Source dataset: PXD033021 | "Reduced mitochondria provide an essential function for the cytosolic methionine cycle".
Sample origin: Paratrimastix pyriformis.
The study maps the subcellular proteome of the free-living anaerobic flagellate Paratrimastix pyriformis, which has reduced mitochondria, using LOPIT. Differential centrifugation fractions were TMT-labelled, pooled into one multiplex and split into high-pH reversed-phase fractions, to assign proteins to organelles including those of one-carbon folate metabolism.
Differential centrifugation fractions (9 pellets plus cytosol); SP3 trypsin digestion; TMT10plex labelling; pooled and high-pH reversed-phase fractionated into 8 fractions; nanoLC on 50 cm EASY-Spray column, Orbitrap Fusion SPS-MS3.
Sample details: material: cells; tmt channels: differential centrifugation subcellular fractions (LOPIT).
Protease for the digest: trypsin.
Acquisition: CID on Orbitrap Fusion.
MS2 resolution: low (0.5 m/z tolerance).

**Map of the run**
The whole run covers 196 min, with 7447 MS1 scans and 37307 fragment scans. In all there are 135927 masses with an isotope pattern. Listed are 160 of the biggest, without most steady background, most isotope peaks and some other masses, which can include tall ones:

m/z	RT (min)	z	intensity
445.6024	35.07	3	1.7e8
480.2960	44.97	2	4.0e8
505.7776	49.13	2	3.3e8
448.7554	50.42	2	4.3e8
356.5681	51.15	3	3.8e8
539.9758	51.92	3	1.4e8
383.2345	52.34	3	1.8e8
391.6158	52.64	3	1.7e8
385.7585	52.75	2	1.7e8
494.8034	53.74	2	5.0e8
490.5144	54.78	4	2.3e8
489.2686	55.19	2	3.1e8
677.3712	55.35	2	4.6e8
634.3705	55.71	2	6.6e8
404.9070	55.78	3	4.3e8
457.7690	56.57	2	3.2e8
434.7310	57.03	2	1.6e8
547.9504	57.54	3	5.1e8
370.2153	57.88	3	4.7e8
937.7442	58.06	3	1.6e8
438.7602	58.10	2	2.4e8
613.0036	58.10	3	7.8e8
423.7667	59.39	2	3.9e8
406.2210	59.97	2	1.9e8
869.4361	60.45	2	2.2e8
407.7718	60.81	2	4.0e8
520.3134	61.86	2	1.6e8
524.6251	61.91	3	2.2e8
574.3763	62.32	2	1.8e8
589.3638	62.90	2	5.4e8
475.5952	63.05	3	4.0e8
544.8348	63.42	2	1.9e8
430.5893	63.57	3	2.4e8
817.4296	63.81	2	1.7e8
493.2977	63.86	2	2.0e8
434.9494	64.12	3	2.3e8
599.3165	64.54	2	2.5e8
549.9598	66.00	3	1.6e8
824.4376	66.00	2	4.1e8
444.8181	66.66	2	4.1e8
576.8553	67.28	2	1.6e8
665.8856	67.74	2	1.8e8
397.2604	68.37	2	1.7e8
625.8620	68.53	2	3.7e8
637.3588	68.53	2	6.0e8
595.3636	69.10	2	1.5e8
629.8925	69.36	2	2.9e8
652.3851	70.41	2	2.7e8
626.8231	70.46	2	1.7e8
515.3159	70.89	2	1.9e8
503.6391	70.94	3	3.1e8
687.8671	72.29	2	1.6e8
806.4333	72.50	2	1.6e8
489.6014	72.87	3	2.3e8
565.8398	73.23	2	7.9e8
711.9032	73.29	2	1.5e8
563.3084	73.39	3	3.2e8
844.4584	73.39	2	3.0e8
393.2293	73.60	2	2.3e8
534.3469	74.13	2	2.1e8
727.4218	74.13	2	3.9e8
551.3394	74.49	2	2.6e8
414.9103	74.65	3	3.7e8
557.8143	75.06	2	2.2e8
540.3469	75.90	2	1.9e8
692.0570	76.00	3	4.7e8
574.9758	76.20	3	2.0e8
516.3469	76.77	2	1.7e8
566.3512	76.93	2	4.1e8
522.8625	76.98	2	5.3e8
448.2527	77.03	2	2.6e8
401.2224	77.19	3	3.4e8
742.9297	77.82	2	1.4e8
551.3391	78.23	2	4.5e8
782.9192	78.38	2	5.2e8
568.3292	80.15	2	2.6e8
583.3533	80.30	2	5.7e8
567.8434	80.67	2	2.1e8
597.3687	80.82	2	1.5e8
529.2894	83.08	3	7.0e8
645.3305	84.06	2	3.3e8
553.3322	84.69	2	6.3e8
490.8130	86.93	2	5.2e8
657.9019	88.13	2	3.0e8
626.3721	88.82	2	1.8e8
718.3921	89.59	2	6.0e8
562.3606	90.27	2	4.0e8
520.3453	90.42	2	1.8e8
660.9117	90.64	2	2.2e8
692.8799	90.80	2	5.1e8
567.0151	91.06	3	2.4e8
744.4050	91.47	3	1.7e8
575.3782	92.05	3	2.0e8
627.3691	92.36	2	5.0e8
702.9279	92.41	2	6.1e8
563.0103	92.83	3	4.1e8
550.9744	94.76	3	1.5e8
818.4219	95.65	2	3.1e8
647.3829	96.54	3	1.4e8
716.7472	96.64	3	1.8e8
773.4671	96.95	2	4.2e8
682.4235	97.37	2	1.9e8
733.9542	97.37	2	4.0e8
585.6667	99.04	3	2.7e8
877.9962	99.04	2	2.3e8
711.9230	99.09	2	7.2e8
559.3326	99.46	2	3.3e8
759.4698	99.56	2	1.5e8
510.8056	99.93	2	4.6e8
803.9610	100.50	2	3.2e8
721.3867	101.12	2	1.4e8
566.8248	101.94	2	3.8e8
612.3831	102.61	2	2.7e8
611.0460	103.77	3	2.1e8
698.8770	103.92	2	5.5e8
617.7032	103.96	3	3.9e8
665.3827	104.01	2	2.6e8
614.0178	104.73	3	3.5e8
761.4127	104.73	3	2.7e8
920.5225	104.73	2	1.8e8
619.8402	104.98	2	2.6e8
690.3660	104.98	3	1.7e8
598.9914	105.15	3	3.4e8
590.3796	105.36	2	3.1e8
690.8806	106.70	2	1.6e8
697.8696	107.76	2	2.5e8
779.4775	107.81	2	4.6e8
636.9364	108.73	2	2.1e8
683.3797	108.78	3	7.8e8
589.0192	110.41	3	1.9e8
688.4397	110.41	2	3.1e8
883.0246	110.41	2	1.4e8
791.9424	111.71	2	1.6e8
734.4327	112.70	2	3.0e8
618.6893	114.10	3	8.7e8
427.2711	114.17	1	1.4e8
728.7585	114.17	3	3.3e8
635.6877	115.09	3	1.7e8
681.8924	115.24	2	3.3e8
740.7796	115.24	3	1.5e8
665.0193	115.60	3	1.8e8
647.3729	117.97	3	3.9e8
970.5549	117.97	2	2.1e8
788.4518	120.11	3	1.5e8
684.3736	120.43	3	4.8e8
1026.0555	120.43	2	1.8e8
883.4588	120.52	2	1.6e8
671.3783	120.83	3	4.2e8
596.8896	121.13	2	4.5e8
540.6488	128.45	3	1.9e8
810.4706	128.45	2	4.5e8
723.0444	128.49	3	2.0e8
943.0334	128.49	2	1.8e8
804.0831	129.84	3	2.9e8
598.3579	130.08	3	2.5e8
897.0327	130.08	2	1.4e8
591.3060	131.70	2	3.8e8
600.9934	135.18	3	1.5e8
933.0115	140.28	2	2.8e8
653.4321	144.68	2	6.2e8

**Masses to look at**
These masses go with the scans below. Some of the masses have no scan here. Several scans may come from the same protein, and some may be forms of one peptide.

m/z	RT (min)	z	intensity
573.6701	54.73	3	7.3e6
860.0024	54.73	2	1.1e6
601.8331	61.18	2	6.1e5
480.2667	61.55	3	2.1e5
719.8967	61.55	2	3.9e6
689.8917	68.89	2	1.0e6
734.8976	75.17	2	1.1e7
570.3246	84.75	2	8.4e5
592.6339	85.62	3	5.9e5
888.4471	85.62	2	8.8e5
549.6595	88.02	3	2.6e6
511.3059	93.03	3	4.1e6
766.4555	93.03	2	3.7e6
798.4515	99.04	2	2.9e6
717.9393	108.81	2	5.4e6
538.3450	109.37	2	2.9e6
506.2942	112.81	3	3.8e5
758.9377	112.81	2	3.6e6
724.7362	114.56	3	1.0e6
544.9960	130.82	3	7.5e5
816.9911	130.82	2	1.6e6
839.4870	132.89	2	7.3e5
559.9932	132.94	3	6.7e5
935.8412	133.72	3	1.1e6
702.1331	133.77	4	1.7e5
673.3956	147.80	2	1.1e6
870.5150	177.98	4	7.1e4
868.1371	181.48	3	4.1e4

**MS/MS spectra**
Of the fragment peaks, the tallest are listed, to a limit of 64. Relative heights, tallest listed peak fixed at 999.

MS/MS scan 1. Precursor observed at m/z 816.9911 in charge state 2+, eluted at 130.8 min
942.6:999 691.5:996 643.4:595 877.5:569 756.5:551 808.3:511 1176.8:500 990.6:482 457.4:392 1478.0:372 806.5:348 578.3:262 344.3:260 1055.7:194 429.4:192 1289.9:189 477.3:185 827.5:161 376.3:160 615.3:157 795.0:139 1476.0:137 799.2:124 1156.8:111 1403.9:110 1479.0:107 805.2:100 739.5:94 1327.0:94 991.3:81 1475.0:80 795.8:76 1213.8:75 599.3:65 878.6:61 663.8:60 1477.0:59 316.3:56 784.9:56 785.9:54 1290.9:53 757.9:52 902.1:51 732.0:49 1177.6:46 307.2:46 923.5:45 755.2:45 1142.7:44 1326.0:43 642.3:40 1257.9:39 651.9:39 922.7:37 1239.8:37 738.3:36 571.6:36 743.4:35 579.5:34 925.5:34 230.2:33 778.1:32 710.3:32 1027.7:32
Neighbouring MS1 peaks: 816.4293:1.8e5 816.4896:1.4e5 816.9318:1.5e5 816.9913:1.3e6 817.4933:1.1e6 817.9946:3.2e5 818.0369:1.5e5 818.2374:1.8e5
Matches:
1) [+229.1629]-NLWLADLTTK[+229.1629] | very high
Ions assigned: 316.3 a1+; 344.3 b1+; 376.3 y1+; 429.4 a2+; 457.4 b2+; 477.3 y2+; 578.3 y3+; 615.3 a3+; 643.4 b3+; 691.5 y4+; 739.5 b4-NH3+; 756.5 b4+; 806.5 y5+; 808.3 p-H2O++; 827.5 b5+; 877.5 y6+; 878.6 y6+ M+1; 925.5 b6-NH3+; 942.6 b6+; 990.6 y7+; 1027.7 a7+; 1055.7 b7+; 1156.8 b8+; 1176.8 y8+; 1177.6 y8+ M+1; 1239.8 b9-H2O+; 1257.9 b9+; 1289.9 y9+; 1290.9 y9+ M+1

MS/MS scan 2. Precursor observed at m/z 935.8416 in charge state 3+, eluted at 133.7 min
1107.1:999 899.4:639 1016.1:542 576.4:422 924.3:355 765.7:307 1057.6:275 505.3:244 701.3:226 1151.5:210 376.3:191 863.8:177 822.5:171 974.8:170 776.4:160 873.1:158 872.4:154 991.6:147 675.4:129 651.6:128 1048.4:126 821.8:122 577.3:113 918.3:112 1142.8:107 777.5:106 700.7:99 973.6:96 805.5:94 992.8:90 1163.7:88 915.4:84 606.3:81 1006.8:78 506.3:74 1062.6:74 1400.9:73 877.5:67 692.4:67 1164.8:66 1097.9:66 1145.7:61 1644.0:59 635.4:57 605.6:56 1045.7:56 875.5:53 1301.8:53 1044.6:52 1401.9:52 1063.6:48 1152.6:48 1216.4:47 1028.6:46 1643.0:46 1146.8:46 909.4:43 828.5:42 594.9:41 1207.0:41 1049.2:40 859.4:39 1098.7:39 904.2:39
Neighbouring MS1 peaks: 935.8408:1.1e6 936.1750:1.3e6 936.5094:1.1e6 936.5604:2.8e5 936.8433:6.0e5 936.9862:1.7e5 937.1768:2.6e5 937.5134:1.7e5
Matches:
1) [+229.1629]-IAQQSAAEC[+57.0215]LVEITANTTVAEK[+229.1629] | very high
Ions assigned: 376.3 y1+; 505.3 y2+; 506.3 y2+ M+1; 576.4 y3+; 577.3 y3+ M+1; 651.6 b10++; 675.4 y4+; 701.3 b11++; 765.7 b12++; 776.4 y5+; 821.8 b13++; 828.5 b6+; 872.4 b14++; 877.5 y6+; 899.4 b7+ or b15-H2O++; 973.6 y7-H2O+; 991.6 y7+; 992.8 y7+ M+1; 1028.6 b8+; 1044.6 y8-H2O+; 1045.7 y8-NH3+; 1062.6 y8+; 1063.6 y8+ M+1; 1145.7 y9-H2O+; 1146.8 y9-H2O+ M+1; 1151.5 b20++; 1163.7 y9+; 1164.8 y9+ M+1

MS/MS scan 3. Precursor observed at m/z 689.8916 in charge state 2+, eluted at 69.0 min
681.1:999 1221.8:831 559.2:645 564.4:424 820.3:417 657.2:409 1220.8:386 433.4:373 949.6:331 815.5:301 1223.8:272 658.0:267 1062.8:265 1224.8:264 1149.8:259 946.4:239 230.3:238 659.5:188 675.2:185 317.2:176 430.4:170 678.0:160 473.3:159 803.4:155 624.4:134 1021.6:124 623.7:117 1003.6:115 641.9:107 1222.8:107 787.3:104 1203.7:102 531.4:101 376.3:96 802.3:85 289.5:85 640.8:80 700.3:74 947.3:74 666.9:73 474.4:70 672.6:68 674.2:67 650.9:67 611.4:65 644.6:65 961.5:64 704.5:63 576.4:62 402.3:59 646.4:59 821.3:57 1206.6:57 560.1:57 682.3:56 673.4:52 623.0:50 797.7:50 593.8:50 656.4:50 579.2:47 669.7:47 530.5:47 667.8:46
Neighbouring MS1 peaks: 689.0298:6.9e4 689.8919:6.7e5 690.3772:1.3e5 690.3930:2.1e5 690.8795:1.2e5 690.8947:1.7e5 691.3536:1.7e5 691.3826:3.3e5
Matches:
1) [+229.1629]-SLEQQMGK[+229.1629] | high
Ions assigned: 317.2 b1+; 376.3 y1+; 402.3 a2+; 430.4 b2+; 433.4 y2+; 531.4 a3+; 559.2 b3+; 560.1 b3+ M+1; 564.4 y3+; 659.5 a4+; 681.1 p-H2O++; 803.4 y5-NH3+; 815.5 b5+; 820.3 y5+; 821.3 y5+ M+1; 946.4 b6+; 947.3 b6+ M+1; 949.6 y6+; 1003.6 b7+; 1062.8 y7+

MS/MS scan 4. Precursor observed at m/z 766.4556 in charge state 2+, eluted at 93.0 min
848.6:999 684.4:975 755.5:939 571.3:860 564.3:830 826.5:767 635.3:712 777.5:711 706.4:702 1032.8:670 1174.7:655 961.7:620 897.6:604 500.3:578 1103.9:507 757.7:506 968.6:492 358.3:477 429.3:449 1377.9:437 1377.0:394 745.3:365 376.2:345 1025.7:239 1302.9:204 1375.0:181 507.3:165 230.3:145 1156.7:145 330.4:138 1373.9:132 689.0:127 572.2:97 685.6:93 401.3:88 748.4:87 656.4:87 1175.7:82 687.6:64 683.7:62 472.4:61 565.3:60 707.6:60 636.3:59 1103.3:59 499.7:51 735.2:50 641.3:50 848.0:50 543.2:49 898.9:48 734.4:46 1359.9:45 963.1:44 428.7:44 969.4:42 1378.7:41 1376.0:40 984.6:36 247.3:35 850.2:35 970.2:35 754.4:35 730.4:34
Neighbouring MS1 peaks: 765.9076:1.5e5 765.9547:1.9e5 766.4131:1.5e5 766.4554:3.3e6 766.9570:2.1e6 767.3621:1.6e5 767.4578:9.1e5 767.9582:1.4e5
Matches:
1) [+229.1629]-QAAALAAAAGMK[+229.1629] | very high
Ions assigned: 330.4 a1+; 358.3 b1+; 376.2 y1+; 401.3 a2+; 429.3 b2+; 472.4 a3+; 500.3 b3+; 507.3 y2+; 564.3 y3+; 565.3 y3+ M+1; 571.3 b4+; 572.2 b4+ M+1; 635.3 y4+; 636.3 y4+ M+1; 656.4 a5+; 684.4 b5+; 685.6 b5+ M+1; 706.4 y5+; 755.5 b6+; 757.7 p-H2O++; 777.5 y6+; 826.5 b7+; 848.6 y7+; 897.6 b8+; 961.7 y8+; 968.6 b9+; 969.4 b9+ M+1; 1025.7 b10+; 1032.8 y9+; 1103.9 y10+; 1156.7 b11+; 1174.7 y11+; 1175.7 y11+ M+1

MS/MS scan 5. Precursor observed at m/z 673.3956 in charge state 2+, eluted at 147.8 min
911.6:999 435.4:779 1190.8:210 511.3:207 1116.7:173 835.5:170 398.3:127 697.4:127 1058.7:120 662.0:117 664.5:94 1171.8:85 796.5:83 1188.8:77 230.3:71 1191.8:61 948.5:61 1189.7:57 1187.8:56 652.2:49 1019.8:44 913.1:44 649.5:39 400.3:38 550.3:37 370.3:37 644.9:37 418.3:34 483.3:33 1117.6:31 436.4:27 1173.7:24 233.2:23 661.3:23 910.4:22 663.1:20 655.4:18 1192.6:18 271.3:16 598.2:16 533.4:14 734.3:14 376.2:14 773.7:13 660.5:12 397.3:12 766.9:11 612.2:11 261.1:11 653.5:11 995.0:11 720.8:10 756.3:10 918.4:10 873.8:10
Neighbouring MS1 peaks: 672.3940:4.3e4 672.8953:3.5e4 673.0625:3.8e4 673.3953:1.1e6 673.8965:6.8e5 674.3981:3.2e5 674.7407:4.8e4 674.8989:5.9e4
Matches:
1) [+229.1629]-PALWVDFLR | very high
Ions assigned: 370.3 a2+; 398.3 b2+; 435.4 y3+; 436.4 y3+ M+1; 483.3 a3+; 511.3 b3+; 550.3 y4+; 649.5 y5+; 664.5 p-H2O++; 697.4 b4+; 796.5 b5+; 835.5 y6+; 911.6 b6+; 948.5 y7+; 1058.7 b7+; 1171.8 b8+

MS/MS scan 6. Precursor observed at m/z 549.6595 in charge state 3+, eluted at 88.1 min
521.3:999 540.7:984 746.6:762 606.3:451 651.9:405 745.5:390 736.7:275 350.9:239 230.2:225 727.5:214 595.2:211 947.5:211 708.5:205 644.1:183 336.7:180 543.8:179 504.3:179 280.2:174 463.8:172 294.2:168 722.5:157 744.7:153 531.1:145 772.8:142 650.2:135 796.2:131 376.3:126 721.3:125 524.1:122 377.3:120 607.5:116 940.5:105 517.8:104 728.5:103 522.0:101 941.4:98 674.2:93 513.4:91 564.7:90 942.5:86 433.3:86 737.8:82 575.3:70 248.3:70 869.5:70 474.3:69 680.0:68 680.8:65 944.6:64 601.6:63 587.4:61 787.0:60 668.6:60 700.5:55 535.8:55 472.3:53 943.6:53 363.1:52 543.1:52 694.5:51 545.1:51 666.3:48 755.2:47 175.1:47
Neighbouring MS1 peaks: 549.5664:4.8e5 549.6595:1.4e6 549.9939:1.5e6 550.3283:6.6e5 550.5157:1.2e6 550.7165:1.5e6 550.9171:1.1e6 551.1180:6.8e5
Matches:
1) [+229.1629]-K[+229.1629]LPEDFNLGR | very high
Ions assigned: 175.1 y1+; 230.2 y4++; 294.2 b1++; 350.9 b2++; 463.8 b4++; 474.3 y8++; 521.3 b5++; 531.1 y9++; 543.8 p-H2O+++; 587.4 b1+; 595.2 b6++; 606.3 y5+; 607.5 y5+ M+1; 651.9 b7++; 700.5 b2+; 708.5 b8++; 721.3 y6+; 947.5 y8+

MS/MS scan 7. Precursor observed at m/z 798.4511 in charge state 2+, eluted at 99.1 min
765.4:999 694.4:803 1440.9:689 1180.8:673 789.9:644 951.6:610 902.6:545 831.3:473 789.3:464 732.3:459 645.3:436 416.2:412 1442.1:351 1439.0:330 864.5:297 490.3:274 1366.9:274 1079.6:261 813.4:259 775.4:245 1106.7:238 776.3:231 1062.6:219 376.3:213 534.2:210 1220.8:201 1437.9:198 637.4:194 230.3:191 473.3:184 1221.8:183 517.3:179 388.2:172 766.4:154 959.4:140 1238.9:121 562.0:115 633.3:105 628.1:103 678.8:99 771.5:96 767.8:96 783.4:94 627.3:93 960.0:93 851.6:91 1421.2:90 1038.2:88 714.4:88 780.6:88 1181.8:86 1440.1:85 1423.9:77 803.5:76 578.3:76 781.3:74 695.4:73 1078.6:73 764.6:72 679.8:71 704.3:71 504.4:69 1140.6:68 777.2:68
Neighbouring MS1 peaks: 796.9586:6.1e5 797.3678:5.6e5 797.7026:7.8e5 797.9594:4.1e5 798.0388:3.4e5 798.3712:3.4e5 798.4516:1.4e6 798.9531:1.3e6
Matches:
1) [+229.1629]-WTQSVAGFNK[+229.1629] | very high
Ions assigned: 376.3 y1+; 388.2 a1+; 416.2 b1+; 473.3 y2-NH3+; 490.3 y2+; 517.3 b2+; 627.3 b3-H2O+; 637.4 y3+; 645.3 b3+; 694.4 y4+; 695.4 y4+ M+1; 704.3 a4+; 714.4 b4-H2O+; 732.3 b4+; 765.4 y5+; 766.4 y5+ M+1; 789.9 p-H2O++; 803.5 a5+; 813.4 b5-H2O+; 831.3 b5+; 864.5 y6+; 902.6 b6+; 951.6 y7+; 959.4 b7+; 1062.6 y8-NH3+; 1078.6 a8+; 1079.6 y8+; 1106.7 b8+; 1180.8 y9+; 1181.8 y9+ M+1

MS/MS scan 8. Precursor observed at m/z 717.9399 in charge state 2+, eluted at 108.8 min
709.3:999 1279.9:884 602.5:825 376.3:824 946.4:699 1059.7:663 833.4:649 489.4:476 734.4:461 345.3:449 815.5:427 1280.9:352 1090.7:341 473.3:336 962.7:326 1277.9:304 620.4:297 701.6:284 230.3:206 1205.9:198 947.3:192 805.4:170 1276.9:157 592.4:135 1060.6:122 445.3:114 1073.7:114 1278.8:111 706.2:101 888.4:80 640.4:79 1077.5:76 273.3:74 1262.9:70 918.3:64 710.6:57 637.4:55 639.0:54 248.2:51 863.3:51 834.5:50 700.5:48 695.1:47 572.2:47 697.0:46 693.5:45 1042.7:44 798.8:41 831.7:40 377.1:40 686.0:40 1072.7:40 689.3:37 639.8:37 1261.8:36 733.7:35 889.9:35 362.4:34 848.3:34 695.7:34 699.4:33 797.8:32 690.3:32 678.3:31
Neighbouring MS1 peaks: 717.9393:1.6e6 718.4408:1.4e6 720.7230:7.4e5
Matches:
1) [+229.1629]-DQFNVLIK[+229.1629] | very high
Ions assigned: 345.3 b1+; 376.3 y1+; 377.1 y1+ M+1; 445.3 a2+; 473.3 b2+; 489.4 y2+; 592.4 a3+; 602.5 y3+; 620.4 b3+; 701.6 y4+; 709.3 p-H2O++; 734.4 b4+; 805.4 a5+; 815.5 y5+; 833.4 b5+; 834.5 b5+ M+1; 962.7 y6+; 1042.7 b7-NH3+; 1059.7 b7+; 1060.6 b7+ M+1; 1072.7 y7-H2O+; 1073.7 y7-NH3+; 1090.7 y7+

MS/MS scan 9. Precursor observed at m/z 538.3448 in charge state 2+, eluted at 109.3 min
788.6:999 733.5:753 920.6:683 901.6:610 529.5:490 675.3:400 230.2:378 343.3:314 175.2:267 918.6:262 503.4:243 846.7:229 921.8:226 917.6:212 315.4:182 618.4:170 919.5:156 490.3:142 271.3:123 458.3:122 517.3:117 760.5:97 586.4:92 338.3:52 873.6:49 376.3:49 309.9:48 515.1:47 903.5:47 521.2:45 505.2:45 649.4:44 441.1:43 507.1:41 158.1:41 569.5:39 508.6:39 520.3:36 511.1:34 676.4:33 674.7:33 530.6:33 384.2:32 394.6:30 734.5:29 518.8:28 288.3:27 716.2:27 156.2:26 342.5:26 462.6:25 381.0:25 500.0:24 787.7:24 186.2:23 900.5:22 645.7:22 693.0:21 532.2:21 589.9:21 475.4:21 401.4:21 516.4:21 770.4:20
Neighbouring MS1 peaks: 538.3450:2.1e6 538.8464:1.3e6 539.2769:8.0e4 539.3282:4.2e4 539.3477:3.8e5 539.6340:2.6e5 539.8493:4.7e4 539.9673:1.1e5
Matches:
1) [+229.1629]-IFQGLIR | high
Ions assigned: 158.1 y1-NH3+; 175.2 y1+; 271.3 y2-NH3+; 288.3 y2+; 315.4 a1+; 343.3 b1+; 401.4 y3+; 458.3 y4+; 490.3 b2+; 529.5 p-H2O++; 586.4 y5+; 618.4 b3+; 675.3 b4+; 676.4 b4+ M+1; 733.5 y6+; 734.5 y6+ M+1; 788.6 b5+; 873.6 a6+; 901.6 b6+

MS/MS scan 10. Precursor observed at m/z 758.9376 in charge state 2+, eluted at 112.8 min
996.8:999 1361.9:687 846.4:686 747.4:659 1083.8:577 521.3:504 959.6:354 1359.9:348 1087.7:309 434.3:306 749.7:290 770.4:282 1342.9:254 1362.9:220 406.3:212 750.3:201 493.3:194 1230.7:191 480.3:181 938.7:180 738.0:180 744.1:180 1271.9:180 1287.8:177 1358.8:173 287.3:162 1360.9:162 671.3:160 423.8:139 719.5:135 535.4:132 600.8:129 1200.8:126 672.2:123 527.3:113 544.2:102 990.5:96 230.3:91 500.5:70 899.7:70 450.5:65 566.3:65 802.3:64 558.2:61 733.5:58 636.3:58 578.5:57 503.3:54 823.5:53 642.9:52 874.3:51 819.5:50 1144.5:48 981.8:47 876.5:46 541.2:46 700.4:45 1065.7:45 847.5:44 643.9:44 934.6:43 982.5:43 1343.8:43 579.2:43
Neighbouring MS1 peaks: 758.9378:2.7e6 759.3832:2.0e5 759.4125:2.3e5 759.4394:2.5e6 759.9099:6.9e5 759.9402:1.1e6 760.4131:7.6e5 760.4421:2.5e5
Matches:
1) [+229.1629]-GFSPEVIQLAAR | very high
Ions assigned: 287.3 b1+; 406.3 a2+; 434.3 b2+; 450.5 y8++; 493.3 a3+; 503.3 b3-H2O+; 521.3 b3+; 541.2 y5-NH3+; 558.2 y5+; 671.3 y6+; 719.5 a5+; 747.4 b5+; 770.4 y7+; 846.4 b6+; 847.5 b6+ M+1; 899.7 y8+; 959.6 b7+; 996.8 y9+; 1065.7 y10-H2O+; 1083.8 y10+; 1087.7 b8+; 1200.8 b9+; 1230.7 y11+; 1271.9 b10+; 1342.9 b11+; 1343.8 b11+ M+1

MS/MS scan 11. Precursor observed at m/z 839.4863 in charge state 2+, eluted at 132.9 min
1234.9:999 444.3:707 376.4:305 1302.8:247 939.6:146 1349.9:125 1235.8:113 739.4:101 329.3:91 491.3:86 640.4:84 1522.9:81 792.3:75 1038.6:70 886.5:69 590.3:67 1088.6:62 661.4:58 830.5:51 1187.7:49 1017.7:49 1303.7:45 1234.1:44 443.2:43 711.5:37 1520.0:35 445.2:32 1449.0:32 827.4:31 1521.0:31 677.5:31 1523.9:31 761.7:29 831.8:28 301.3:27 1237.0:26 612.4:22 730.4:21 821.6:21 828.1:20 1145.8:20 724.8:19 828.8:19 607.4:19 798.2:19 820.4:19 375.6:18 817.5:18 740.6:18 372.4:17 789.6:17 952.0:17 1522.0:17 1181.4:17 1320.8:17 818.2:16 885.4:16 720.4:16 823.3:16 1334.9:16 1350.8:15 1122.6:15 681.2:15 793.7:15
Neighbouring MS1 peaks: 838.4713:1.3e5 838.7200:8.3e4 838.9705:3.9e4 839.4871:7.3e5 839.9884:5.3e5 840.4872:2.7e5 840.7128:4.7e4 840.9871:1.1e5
Matches:
1) [+229.1629]-VDPVVFMAVDK[+229.1629] | very high
Ions assigned: 301.3 a1+; 329.3 b1+; 376.4 y1+; 444.3 b2+; 445.2 b2+ M+1; 491.3 y2+; 590.3 y3+; 612.4 a4+; 640.4 b4+; 661.4 y4+; 711.5 a5+; 739.4 b5+; 740.6 b5+ M+1; 792.3 y5+; 830.5 p-H2O++; 886.5 b6+; 939.6 y6+; 1017.7 b7+; 1038.6 y7+; 1088.6 b8+; 1187.7 b9+; 1234.9 y9+; 1235.8 y9+ M+1; 1302.8 b10+; 1303.7 b10+ M+1; 1349.9 y10+; 1350.8 y10+ M+1

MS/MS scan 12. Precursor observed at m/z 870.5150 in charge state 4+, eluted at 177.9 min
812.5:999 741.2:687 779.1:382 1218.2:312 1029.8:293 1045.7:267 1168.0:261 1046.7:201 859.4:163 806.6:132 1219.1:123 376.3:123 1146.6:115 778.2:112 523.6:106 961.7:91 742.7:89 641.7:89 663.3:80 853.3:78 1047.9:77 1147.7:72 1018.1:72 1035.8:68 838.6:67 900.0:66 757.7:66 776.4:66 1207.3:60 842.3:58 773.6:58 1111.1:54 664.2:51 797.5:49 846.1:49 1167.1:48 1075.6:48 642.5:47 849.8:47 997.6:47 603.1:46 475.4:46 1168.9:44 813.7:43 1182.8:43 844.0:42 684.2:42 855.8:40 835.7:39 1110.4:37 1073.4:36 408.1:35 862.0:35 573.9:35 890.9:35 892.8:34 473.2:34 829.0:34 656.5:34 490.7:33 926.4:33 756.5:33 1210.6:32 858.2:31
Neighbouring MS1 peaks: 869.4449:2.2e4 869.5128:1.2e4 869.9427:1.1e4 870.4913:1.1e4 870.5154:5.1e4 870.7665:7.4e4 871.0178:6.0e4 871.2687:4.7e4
Matches:
1) [+229.1629]-DLALAK[+229.1629]PALEEAVAALNAITPGDISTVK[+229.1629] | very high
Ions assigned: 376.3 y1+; 475.4 y2+; 523.6 y8++; 741.2 b10++; 776.4 y5+; 961.7 b15++; 1018.1 b16++; 1045.7 y8+; 1046.7 y8+ M+1; 1146.6 y9+; 1218.2 b20++

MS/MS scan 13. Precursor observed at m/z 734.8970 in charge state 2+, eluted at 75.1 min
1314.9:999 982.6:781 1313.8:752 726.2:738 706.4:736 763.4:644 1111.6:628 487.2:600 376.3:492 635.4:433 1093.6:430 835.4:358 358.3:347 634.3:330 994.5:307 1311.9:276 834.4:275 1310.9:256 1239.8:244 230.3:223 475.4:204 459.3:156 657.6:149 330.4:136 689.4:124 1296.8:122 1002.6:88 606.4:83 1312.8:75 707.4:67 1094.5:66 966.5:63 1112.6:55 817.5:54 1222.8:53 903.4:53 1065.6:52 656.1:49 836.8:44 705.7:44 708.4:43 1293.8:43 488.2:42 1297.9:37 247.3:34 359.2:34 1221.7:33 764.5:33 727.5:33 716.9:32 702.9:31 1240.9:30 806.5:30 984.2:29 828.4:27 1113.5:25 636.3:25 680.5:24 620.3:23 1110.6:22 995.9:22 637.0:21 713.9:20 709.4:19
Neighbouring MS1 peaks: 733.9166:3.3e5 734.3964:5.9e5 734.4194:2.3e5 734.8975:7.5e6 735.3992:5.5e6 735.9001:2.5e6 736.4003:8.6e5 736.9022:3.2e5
Matches:
1) [+229.1629]-QEFEAC[+57.0215]VK[+229.1629] | very high
Ions assigned: 330.4 a1+; 358.3 b1+; 376.3 y1+; 459.3 a2+; 475.4 y2+; 487.2 b2+; 488.2 b2+ M+1; 606.4 a3+; 634.3 b3+; 635.4 y3+; 636.3 y3+ M+1; 689.4 y4-NH3+; 706.4 y4+; 707.4 y4+ M+1; 726.2 p-H2O++; 763.4 b4+; 764.5 b4+ M+1; 806.5 a5+; 834.4 b5+; 835.4 y5+; 966.5 a6+; 982.6 y6+; 994.5 b6+; 1065.6 a7+; 1093.6 b7+; 1111.6 y7+; 1112.6 y7+ M+1

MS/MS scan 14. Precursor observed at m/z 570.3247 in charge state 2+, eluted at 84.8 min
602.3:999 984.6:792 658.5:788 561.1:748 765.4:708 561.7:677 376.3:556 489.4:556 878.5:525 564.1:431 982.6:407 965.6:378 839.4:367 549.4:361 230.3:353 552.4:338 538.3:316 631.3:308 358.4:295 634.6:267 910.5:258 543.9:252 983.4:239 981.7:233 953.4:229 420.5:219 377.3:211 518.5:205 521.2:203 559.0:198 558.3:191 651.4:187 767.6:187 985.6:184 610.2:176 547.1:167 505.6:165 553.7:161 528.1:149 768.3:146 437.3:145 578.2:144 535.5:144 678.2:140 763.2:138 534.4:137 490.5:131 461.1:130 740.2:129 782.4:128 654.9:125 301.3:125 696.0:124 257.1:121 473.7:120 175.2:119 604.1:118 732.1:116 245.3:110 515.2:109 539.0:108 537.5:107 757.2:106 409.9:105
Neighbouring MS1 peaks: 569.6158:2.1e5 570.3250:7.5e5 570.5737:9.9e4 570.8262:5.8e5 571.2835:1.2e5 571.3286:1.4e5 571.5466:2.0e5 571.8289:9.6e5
Matches:
1) [+229.1629]-AGMIYLSR | very high
Ions assigned: 175.2 y1+; 301.3 b1+; 358.4 b2+; 489.4 b3+; 490.5 b3+ M+1; 538.3 y4+; 561.1 p-H2O++; 602.3 b4+; 651.4 y5+; 765.4 b5+; 782.4 y6+; 839.4 y7+; 878.5 b6+; 965.6 b7+

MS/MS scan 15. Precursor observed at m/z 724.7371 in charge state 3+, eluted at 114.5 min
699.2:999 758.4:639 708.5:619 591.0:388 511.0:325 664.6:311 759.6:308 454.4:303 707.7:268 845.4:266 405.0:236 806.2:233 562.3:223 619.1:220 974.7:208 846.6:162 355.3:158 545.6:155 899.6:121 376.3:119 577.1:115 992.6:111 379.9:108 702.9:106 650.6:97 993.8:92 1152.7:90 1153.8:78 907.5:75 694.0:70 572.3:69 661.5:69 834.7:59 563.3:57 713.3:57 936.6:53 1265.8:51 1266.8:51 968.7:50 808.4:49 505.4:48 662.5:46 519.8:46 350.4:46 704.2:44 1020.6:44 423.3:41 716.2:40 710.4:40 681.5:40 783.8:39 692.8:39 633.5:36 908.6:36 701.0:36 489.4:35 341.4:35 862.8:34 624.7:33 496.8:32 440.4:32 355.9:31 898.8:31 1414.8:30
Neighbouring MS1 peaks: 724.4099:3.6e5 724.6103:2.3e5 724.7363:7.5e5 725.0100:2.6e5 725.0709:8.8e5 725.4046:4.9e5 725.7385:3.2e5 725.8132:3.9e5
Matches:
1) [+229.1629]-DNLHVVLC[+57.0215]FSPVGEK[+229.1629] | very high
Ions assigned: 355.3 b4++; 376.3 y1+; 379.9 y5++; 405.0 b5++; 423.3 y6++; 454.4 b6++; 496.8 y7++; 505.4 y2+; 511.0 b7++; 562.3 y3+; 563.3 y3+ M+1; 572.3 b3+; 577.1 y8++; 591.0 b8++; 633.5 y9++; 661.5 y4+; 664.6 b9++; 707.7 b10++; 758.4 y5+; 759.6 y5+ M+1; 806.2 b12++; 808.4 b5+; 845.4 y6+; 846.6 y6+ M+1; 907.5 b6+; 908.6 b6+ M+1; 992.6 y7+; 1020.6 b7+; 1152.7 y8+; 1153.8 y8+ M+1; 1414.8 b10+

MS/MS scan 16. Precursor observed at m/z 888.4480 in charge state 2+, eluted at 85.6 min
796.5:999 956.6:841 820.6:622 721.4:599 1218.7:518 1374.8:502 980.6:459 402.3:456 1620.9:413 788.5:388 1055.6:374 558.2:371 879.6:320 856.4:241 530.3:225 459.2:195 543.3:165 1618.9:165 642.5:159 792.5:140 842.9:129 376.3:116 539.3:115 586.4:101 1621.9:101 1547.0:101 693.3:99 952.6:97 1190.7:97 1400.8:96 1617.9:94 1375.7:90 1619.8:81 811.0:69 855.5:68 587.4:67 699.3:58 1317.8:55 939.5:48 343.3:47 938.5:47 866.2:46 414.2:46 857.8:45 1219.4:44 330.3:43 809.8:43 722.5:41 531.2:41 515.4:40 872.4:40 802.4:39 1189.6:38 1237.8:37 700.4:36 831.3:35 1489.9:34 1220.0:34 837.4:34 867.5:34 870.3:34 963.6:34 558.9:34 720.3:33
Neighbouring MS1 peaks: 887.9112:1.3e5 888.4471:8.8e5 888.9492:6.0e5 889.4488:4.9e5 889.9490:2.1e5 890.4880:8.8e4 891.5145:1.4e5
Matches:
1) [+229.1629]-GDGVYVC[+57.0215]PC[+57.0215]YK[+229.1629] | very high
Ions assigned: 376.3 y1+; 402.3 b2+; 459.2 b3+; 530.3 a4+; 539.3 y2+; 558.2 b4+; 699.3 y3+; 721.4 b5+; 722.5 b5+ M+1; 792.5 a6+; 796.5 y4+; 802.4 b6-H2O+; 820.6 b6+; 879.6 p-H2O++; 938.5 y5-H2O+; 939.5 y5-NH3+; 952.6 a7+; 956.6 y5+; 980.6 b7+; 1055.6 y6+; 1218.7 y7+; 1237.8 b9+; 1317.8 y8+; 1374.8 y9+; 1375.7 y9+ M+1; 1400.8 b10+; 1489.9 y10+

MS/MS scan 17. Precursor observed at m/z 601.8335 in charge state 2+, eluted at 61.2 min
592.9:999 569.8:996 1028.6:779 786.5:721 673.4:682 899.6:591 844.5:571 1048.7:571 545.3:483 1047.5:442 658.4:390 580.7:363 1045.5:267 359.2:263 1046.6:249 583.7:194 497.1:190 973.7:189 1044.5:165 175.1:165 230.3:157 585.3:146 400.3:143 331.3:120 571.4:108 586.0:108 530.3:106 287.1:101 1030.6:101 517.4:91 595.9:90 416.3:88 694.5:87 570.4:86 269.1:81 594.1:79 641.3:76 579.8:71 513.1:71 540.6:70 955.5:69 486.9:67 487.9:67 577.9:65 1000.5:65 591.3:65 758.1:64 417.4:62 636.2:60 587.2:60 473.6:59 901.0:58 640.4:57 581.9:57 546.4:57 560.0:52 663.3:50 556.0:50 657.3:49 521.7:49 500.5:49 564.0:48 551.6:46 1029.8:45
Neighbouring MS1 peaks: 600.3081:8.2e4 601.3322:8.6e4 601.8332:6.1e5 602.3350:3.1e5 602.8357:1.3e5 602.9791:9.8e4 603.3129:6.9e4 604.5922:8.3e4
Matches:
1) [+229.1629]-EGEQILER | very high
Ions assigned: 175.1 y1+; 287.1 y2-NH3+; 331.3 a1+; 359.2 b1+; 400.3 y3-NH3+; 416.3 b2+; 517.4 a3+; 530.3 y4+; 545.3 b3+; 546.4 b3+ M+1; 592.9 p-H2O++; 640.4 y5-H2O+; 641.3 y5-NH3+; 658.4 y5+; 673.4 b4+; 786.5 b5+; 844.5 y7+; 899.6 b6+; 1000.5 a7+; 1028.6 b7+; 1029.8 b7+ M+1

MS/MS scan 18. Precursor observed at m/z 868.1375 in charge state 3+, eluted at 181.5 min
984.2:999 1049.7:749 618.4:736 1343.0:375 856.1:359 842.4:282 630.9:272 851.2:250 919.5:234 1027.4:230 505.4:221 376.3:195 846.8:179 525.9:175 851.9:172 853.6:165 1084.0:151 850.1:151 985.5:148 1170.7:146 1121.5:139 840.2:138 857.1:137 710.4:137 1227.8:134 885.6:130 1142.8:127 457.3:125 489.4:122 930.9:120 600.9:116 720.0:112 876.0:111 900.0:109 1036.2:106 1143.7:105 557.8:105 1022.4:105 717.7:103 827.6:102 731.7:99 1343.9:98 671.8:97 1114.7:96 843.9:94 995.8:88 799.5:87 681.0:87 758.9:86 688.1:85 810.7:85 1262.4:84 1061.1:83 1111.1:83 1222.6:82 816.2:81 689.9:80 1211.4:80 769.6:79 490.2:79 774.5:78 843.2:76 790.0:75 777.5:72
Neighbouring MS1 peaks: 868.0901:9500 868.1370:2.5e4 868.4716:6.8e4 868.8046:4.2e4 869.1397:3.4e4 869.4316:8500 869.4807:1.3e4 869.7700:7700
Matches:
1) [+229.1629]-LIEDVGEELDPMLDSVLEK[+229.1629] | very high
Ions assigned: 376.3 y1+; 505.4 y2+; 618.4 y3+; 630.9 y9++; 671.8 b10++; 799.5 b5+; 842.4 b13++; 900.0 b14++; 919.5 y6+; 984.2 b16-H2O++; 985.5 b7+; 1049.7 b17++; 1227.8 b9+; 1343.0 b10+; 1343.9 b10+ M+1

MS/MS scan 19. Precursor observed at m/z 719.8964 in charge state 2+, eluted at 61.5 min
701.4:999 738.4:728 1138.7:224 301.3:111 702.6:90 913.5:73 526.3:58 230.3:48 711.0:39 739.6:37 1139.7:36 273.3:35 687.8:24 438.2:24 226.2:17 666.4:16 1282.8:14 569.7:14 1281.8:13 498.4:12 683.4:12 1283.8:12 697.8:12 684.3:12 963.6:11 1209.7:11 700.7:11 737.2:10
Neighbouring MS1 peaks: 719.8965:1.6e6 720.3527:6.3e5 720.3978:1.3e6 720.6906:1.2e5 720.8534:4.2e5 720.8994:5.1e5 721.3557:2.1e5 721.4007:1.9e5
Matches:
1) [+229.1629]-APQPDPQLTSR | high
Ions assigned: 273.3 a1+; 301.3 b1+; 498.4 a3+; 526.3 b3+; 683.4 y6-H2O+; 701.4 y6+; 711.0 p-H2O++; 738.4 b5+; 739.6 b5+ M+1; 913.5 y8+; 963.6 b7+; 1138.7 y10+; 1139.7 y10+ M+1

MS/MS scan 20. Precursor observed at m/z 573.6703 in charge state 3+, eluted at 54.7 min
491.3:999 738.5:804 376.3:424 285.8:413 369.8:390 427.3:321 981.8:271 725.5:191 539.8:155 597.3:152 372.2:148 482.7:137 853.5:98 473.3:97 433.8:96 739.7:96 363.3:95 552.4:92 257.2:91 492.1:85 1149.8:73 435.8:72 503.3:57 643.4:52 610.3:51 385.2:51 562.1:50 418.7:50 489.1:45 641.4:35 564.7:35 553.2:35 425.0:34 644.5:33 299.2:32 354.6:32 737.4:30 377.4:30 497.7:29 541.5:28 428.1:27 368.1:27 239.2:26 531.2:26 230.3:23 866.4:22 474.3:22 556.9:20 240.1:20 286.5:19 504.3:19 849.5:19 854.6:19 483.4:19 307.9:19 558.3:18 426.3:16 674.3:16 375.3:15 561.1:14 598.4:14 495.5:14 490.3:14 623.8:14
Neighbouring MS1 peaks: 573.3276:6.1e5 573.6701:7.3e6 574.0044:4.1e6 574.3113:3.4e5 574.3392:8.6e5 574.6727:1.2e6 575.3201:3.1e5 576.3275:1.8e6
Matches:
1) [+229.1629]-AAPQQQQPAPPK[+229.1629] | very high
Ions assigned: 285.8 y3++; 363.3 b5++; 369.8 y5++; 372.2 b2+; 376.3 y1+; 377.4 y1+ M+1; 427.3 b6++; 433.8 y6++; 473.3 y2+; 474.3 y2+ M+1; 491.3 b7++; 497.7 y7++; 539.8 b8++; 552.4 y3-H2O+; 553.2 y3-H2O+ M+1; 562.1 y8++; 597.3 b4+; 598.4 b4+ M+1; 641.4 y4+; 725.5 b5+; 738.5 y5+; 853.5 b6+; 854.6 b6+ M+1; 866.4 y6+; 1149.8 b9+

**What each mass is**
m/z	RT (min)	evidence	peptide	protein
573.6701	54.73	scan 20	[+229.1629]-AAPQQQQPAPPK[+229.1629]	Ribosome assembly protein Noc2 (A0ABQ8UNC4)
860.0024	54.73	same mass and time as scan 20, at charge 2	[+229.1629]-AAPQQQQPAPPK[+229.1629]	Ribosome assembly protein Noc2 (A0ABQ8UNC4)
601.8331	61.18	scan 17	[+229.1629]-EGEQILER	Ribosome assembly protein Noc2 (A0ABQ8UNC4)
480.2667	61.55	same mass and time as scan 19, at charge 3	[+229.1629]-APQPDPQLTSR	Zinc finger protein ZPR1 (A0ABQ8UQF1)
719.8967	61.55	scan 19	[+229.1629]-APQPDPQLTSR	Zinc finger protein ZPR1 (A0ABQ8UQF1)
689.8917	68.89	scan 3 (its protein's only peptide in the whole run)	[+229.1629]-SLEQQMGK[+229.1629]	Uncharacterized protein (A0ABQ8UFT9) (rests on one peptide)
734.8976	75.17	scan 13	[+229.1629]-QEFEAC[+57.0215]VK[+229.1629]	Ribosome assembly protein Noc2 (A0ABQ8UNC4)
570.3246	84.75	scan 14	[+229.1629]-AGMIYLSR	Dynein heavy chain 8 (A0ABQ8ULL9)
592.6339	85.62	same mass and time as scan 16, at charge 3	[+229.1629]-GDGVYVC[+57.0215]PC[+57.0215]YK[+229.1629]	Dynein heavy chain 8 (A0ABQ8ULL9)
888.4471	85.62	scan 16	[+229.1629]-GDGVYVC[+57.0215]PC[+57.0215]YK[+229.1629]	Dynein heavy chain 8 (A0ABQ8ULL9)
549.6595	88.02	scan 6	[+229.1629]-K[+229.1629]LPEDFNLGR	Dynein heavy chain 8 (A0ABQ8ULL9)
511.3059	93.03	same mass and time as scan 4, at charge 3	[+229.1629]-QAAALAAAAGMK[+229.1629]	Ribosome assembly protein Noc2 (A0ABQ8UNC4)
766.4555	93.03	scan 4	[+229.1629]-QAAALAAAAGMK[+229.1629]	Ribosome assembly protein Noc2 (A0ABQ8UNC4)
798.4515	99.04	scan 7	[+229.1629]-WTQSVAGFNK[+229.1629]	Dynein heavy chain 8 (A0ABQ8ULL9)
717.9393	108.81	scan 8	[+229.1629]-DQFNVLIK[+229.1629]	Dynein heavy chain 8 (A0ABQ8ULL9)
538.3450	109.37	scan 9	[+229.1629]-IFQGLIR	Dynein heavy chain 8 (A0ABQ8ULL9)
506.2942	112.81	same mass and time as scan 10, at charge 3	[+229.1629]-GFSPEVIQLAAR	Dynein heavy chain 8 (A0ABQ8ULL9)
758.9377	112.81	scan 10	[+229.1629]-GFSPEVIQLAAR	Dynein heavy chain 8 (A0ABQ8ULL9)
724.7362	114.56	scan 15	[+229.1629]-DNLHVVLC[+57.0215]FSPVGEK[+229.1629]	Dynein heavy chain 8 (A0ABQ8ULL9)
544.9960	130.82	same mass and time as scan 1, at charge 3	[+229.1629]-NLWLADLTTK[+229.1629]	Dynein heavy chain 8 (A0ABQ8ULL9)
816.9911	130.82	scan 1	[+229.1629]-NLWLADLTTK[+229.1629]	Dynein heavy chain 8 (A0ABQ8ULL9)
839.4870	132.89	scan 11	[+229.1629]-VDPVVFMAVDK[+229.1629]	Dynein heavy chain 8 (A0ABQ8ULL9)
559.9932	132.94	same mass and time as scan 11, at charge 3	[+229.1629]-VDPVVFMAVDK[+229.1629]	Dynein heavy chain 8 (A0ABQ8ULL9)
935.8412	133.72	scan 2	[+229.1629]-IAQQSAAEC[+57.0215]LVEITANTTVAEK[+229.1629]	Dynein heavy chain 8 (A0ABQ8ULL9)
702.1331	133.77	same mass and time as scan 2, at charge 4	[+229.1629]-IAQQSAAEC[+57.0215]LVEITANTTVAEK[+229.1629]	Dynein heavy chain 8 (A0ABQ8ULL9)
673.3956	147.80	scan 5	[+229.1629]-PALWVDFLR	Dynein heavy chain 8 (A0ABQ8ULL9)
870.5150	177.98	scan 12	[+229.1629]-DLALAK[+229.1629]PALEEAVAALNAITPGDISTVK[+229.1629]	Dynein heavy chain 8 (A0ABQ8ULL9)
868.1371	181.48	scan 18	[+229.1629]-LIEDVGEELDPMLDSVLEK[+229.1629]	Dynein heavy chain 8 (A0ABQ8ULL9)

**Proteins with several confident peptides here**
- Scans 1, 2, 5, 6, 7, 8, 9, 10, 11, 12, 14, 15, 16 and 18: 14 peptides of Dynein heavy chain 8 (PAPYR_5947, A0ABQ8ULL9). These scans cover residues 1868-1875, 2319-2330, 2365-2371, 2431-2439, 2644-2658, 2797-2818, 2847-2874, 2898-2908, 3070-3079, 3111-3120, 3266-3284, 3532-3539, 3996-4005 and 4209-4219 of its 4255 residues.
- Scans 4, 13, 17 and 20: 4 peptides of Ribosome assembly protein Noc2 (PAPYR_4195, A0ABQ8UNC4). These scans cover residues 52-59, 223-234, 664-671 and 937-948 of its 1037 residues.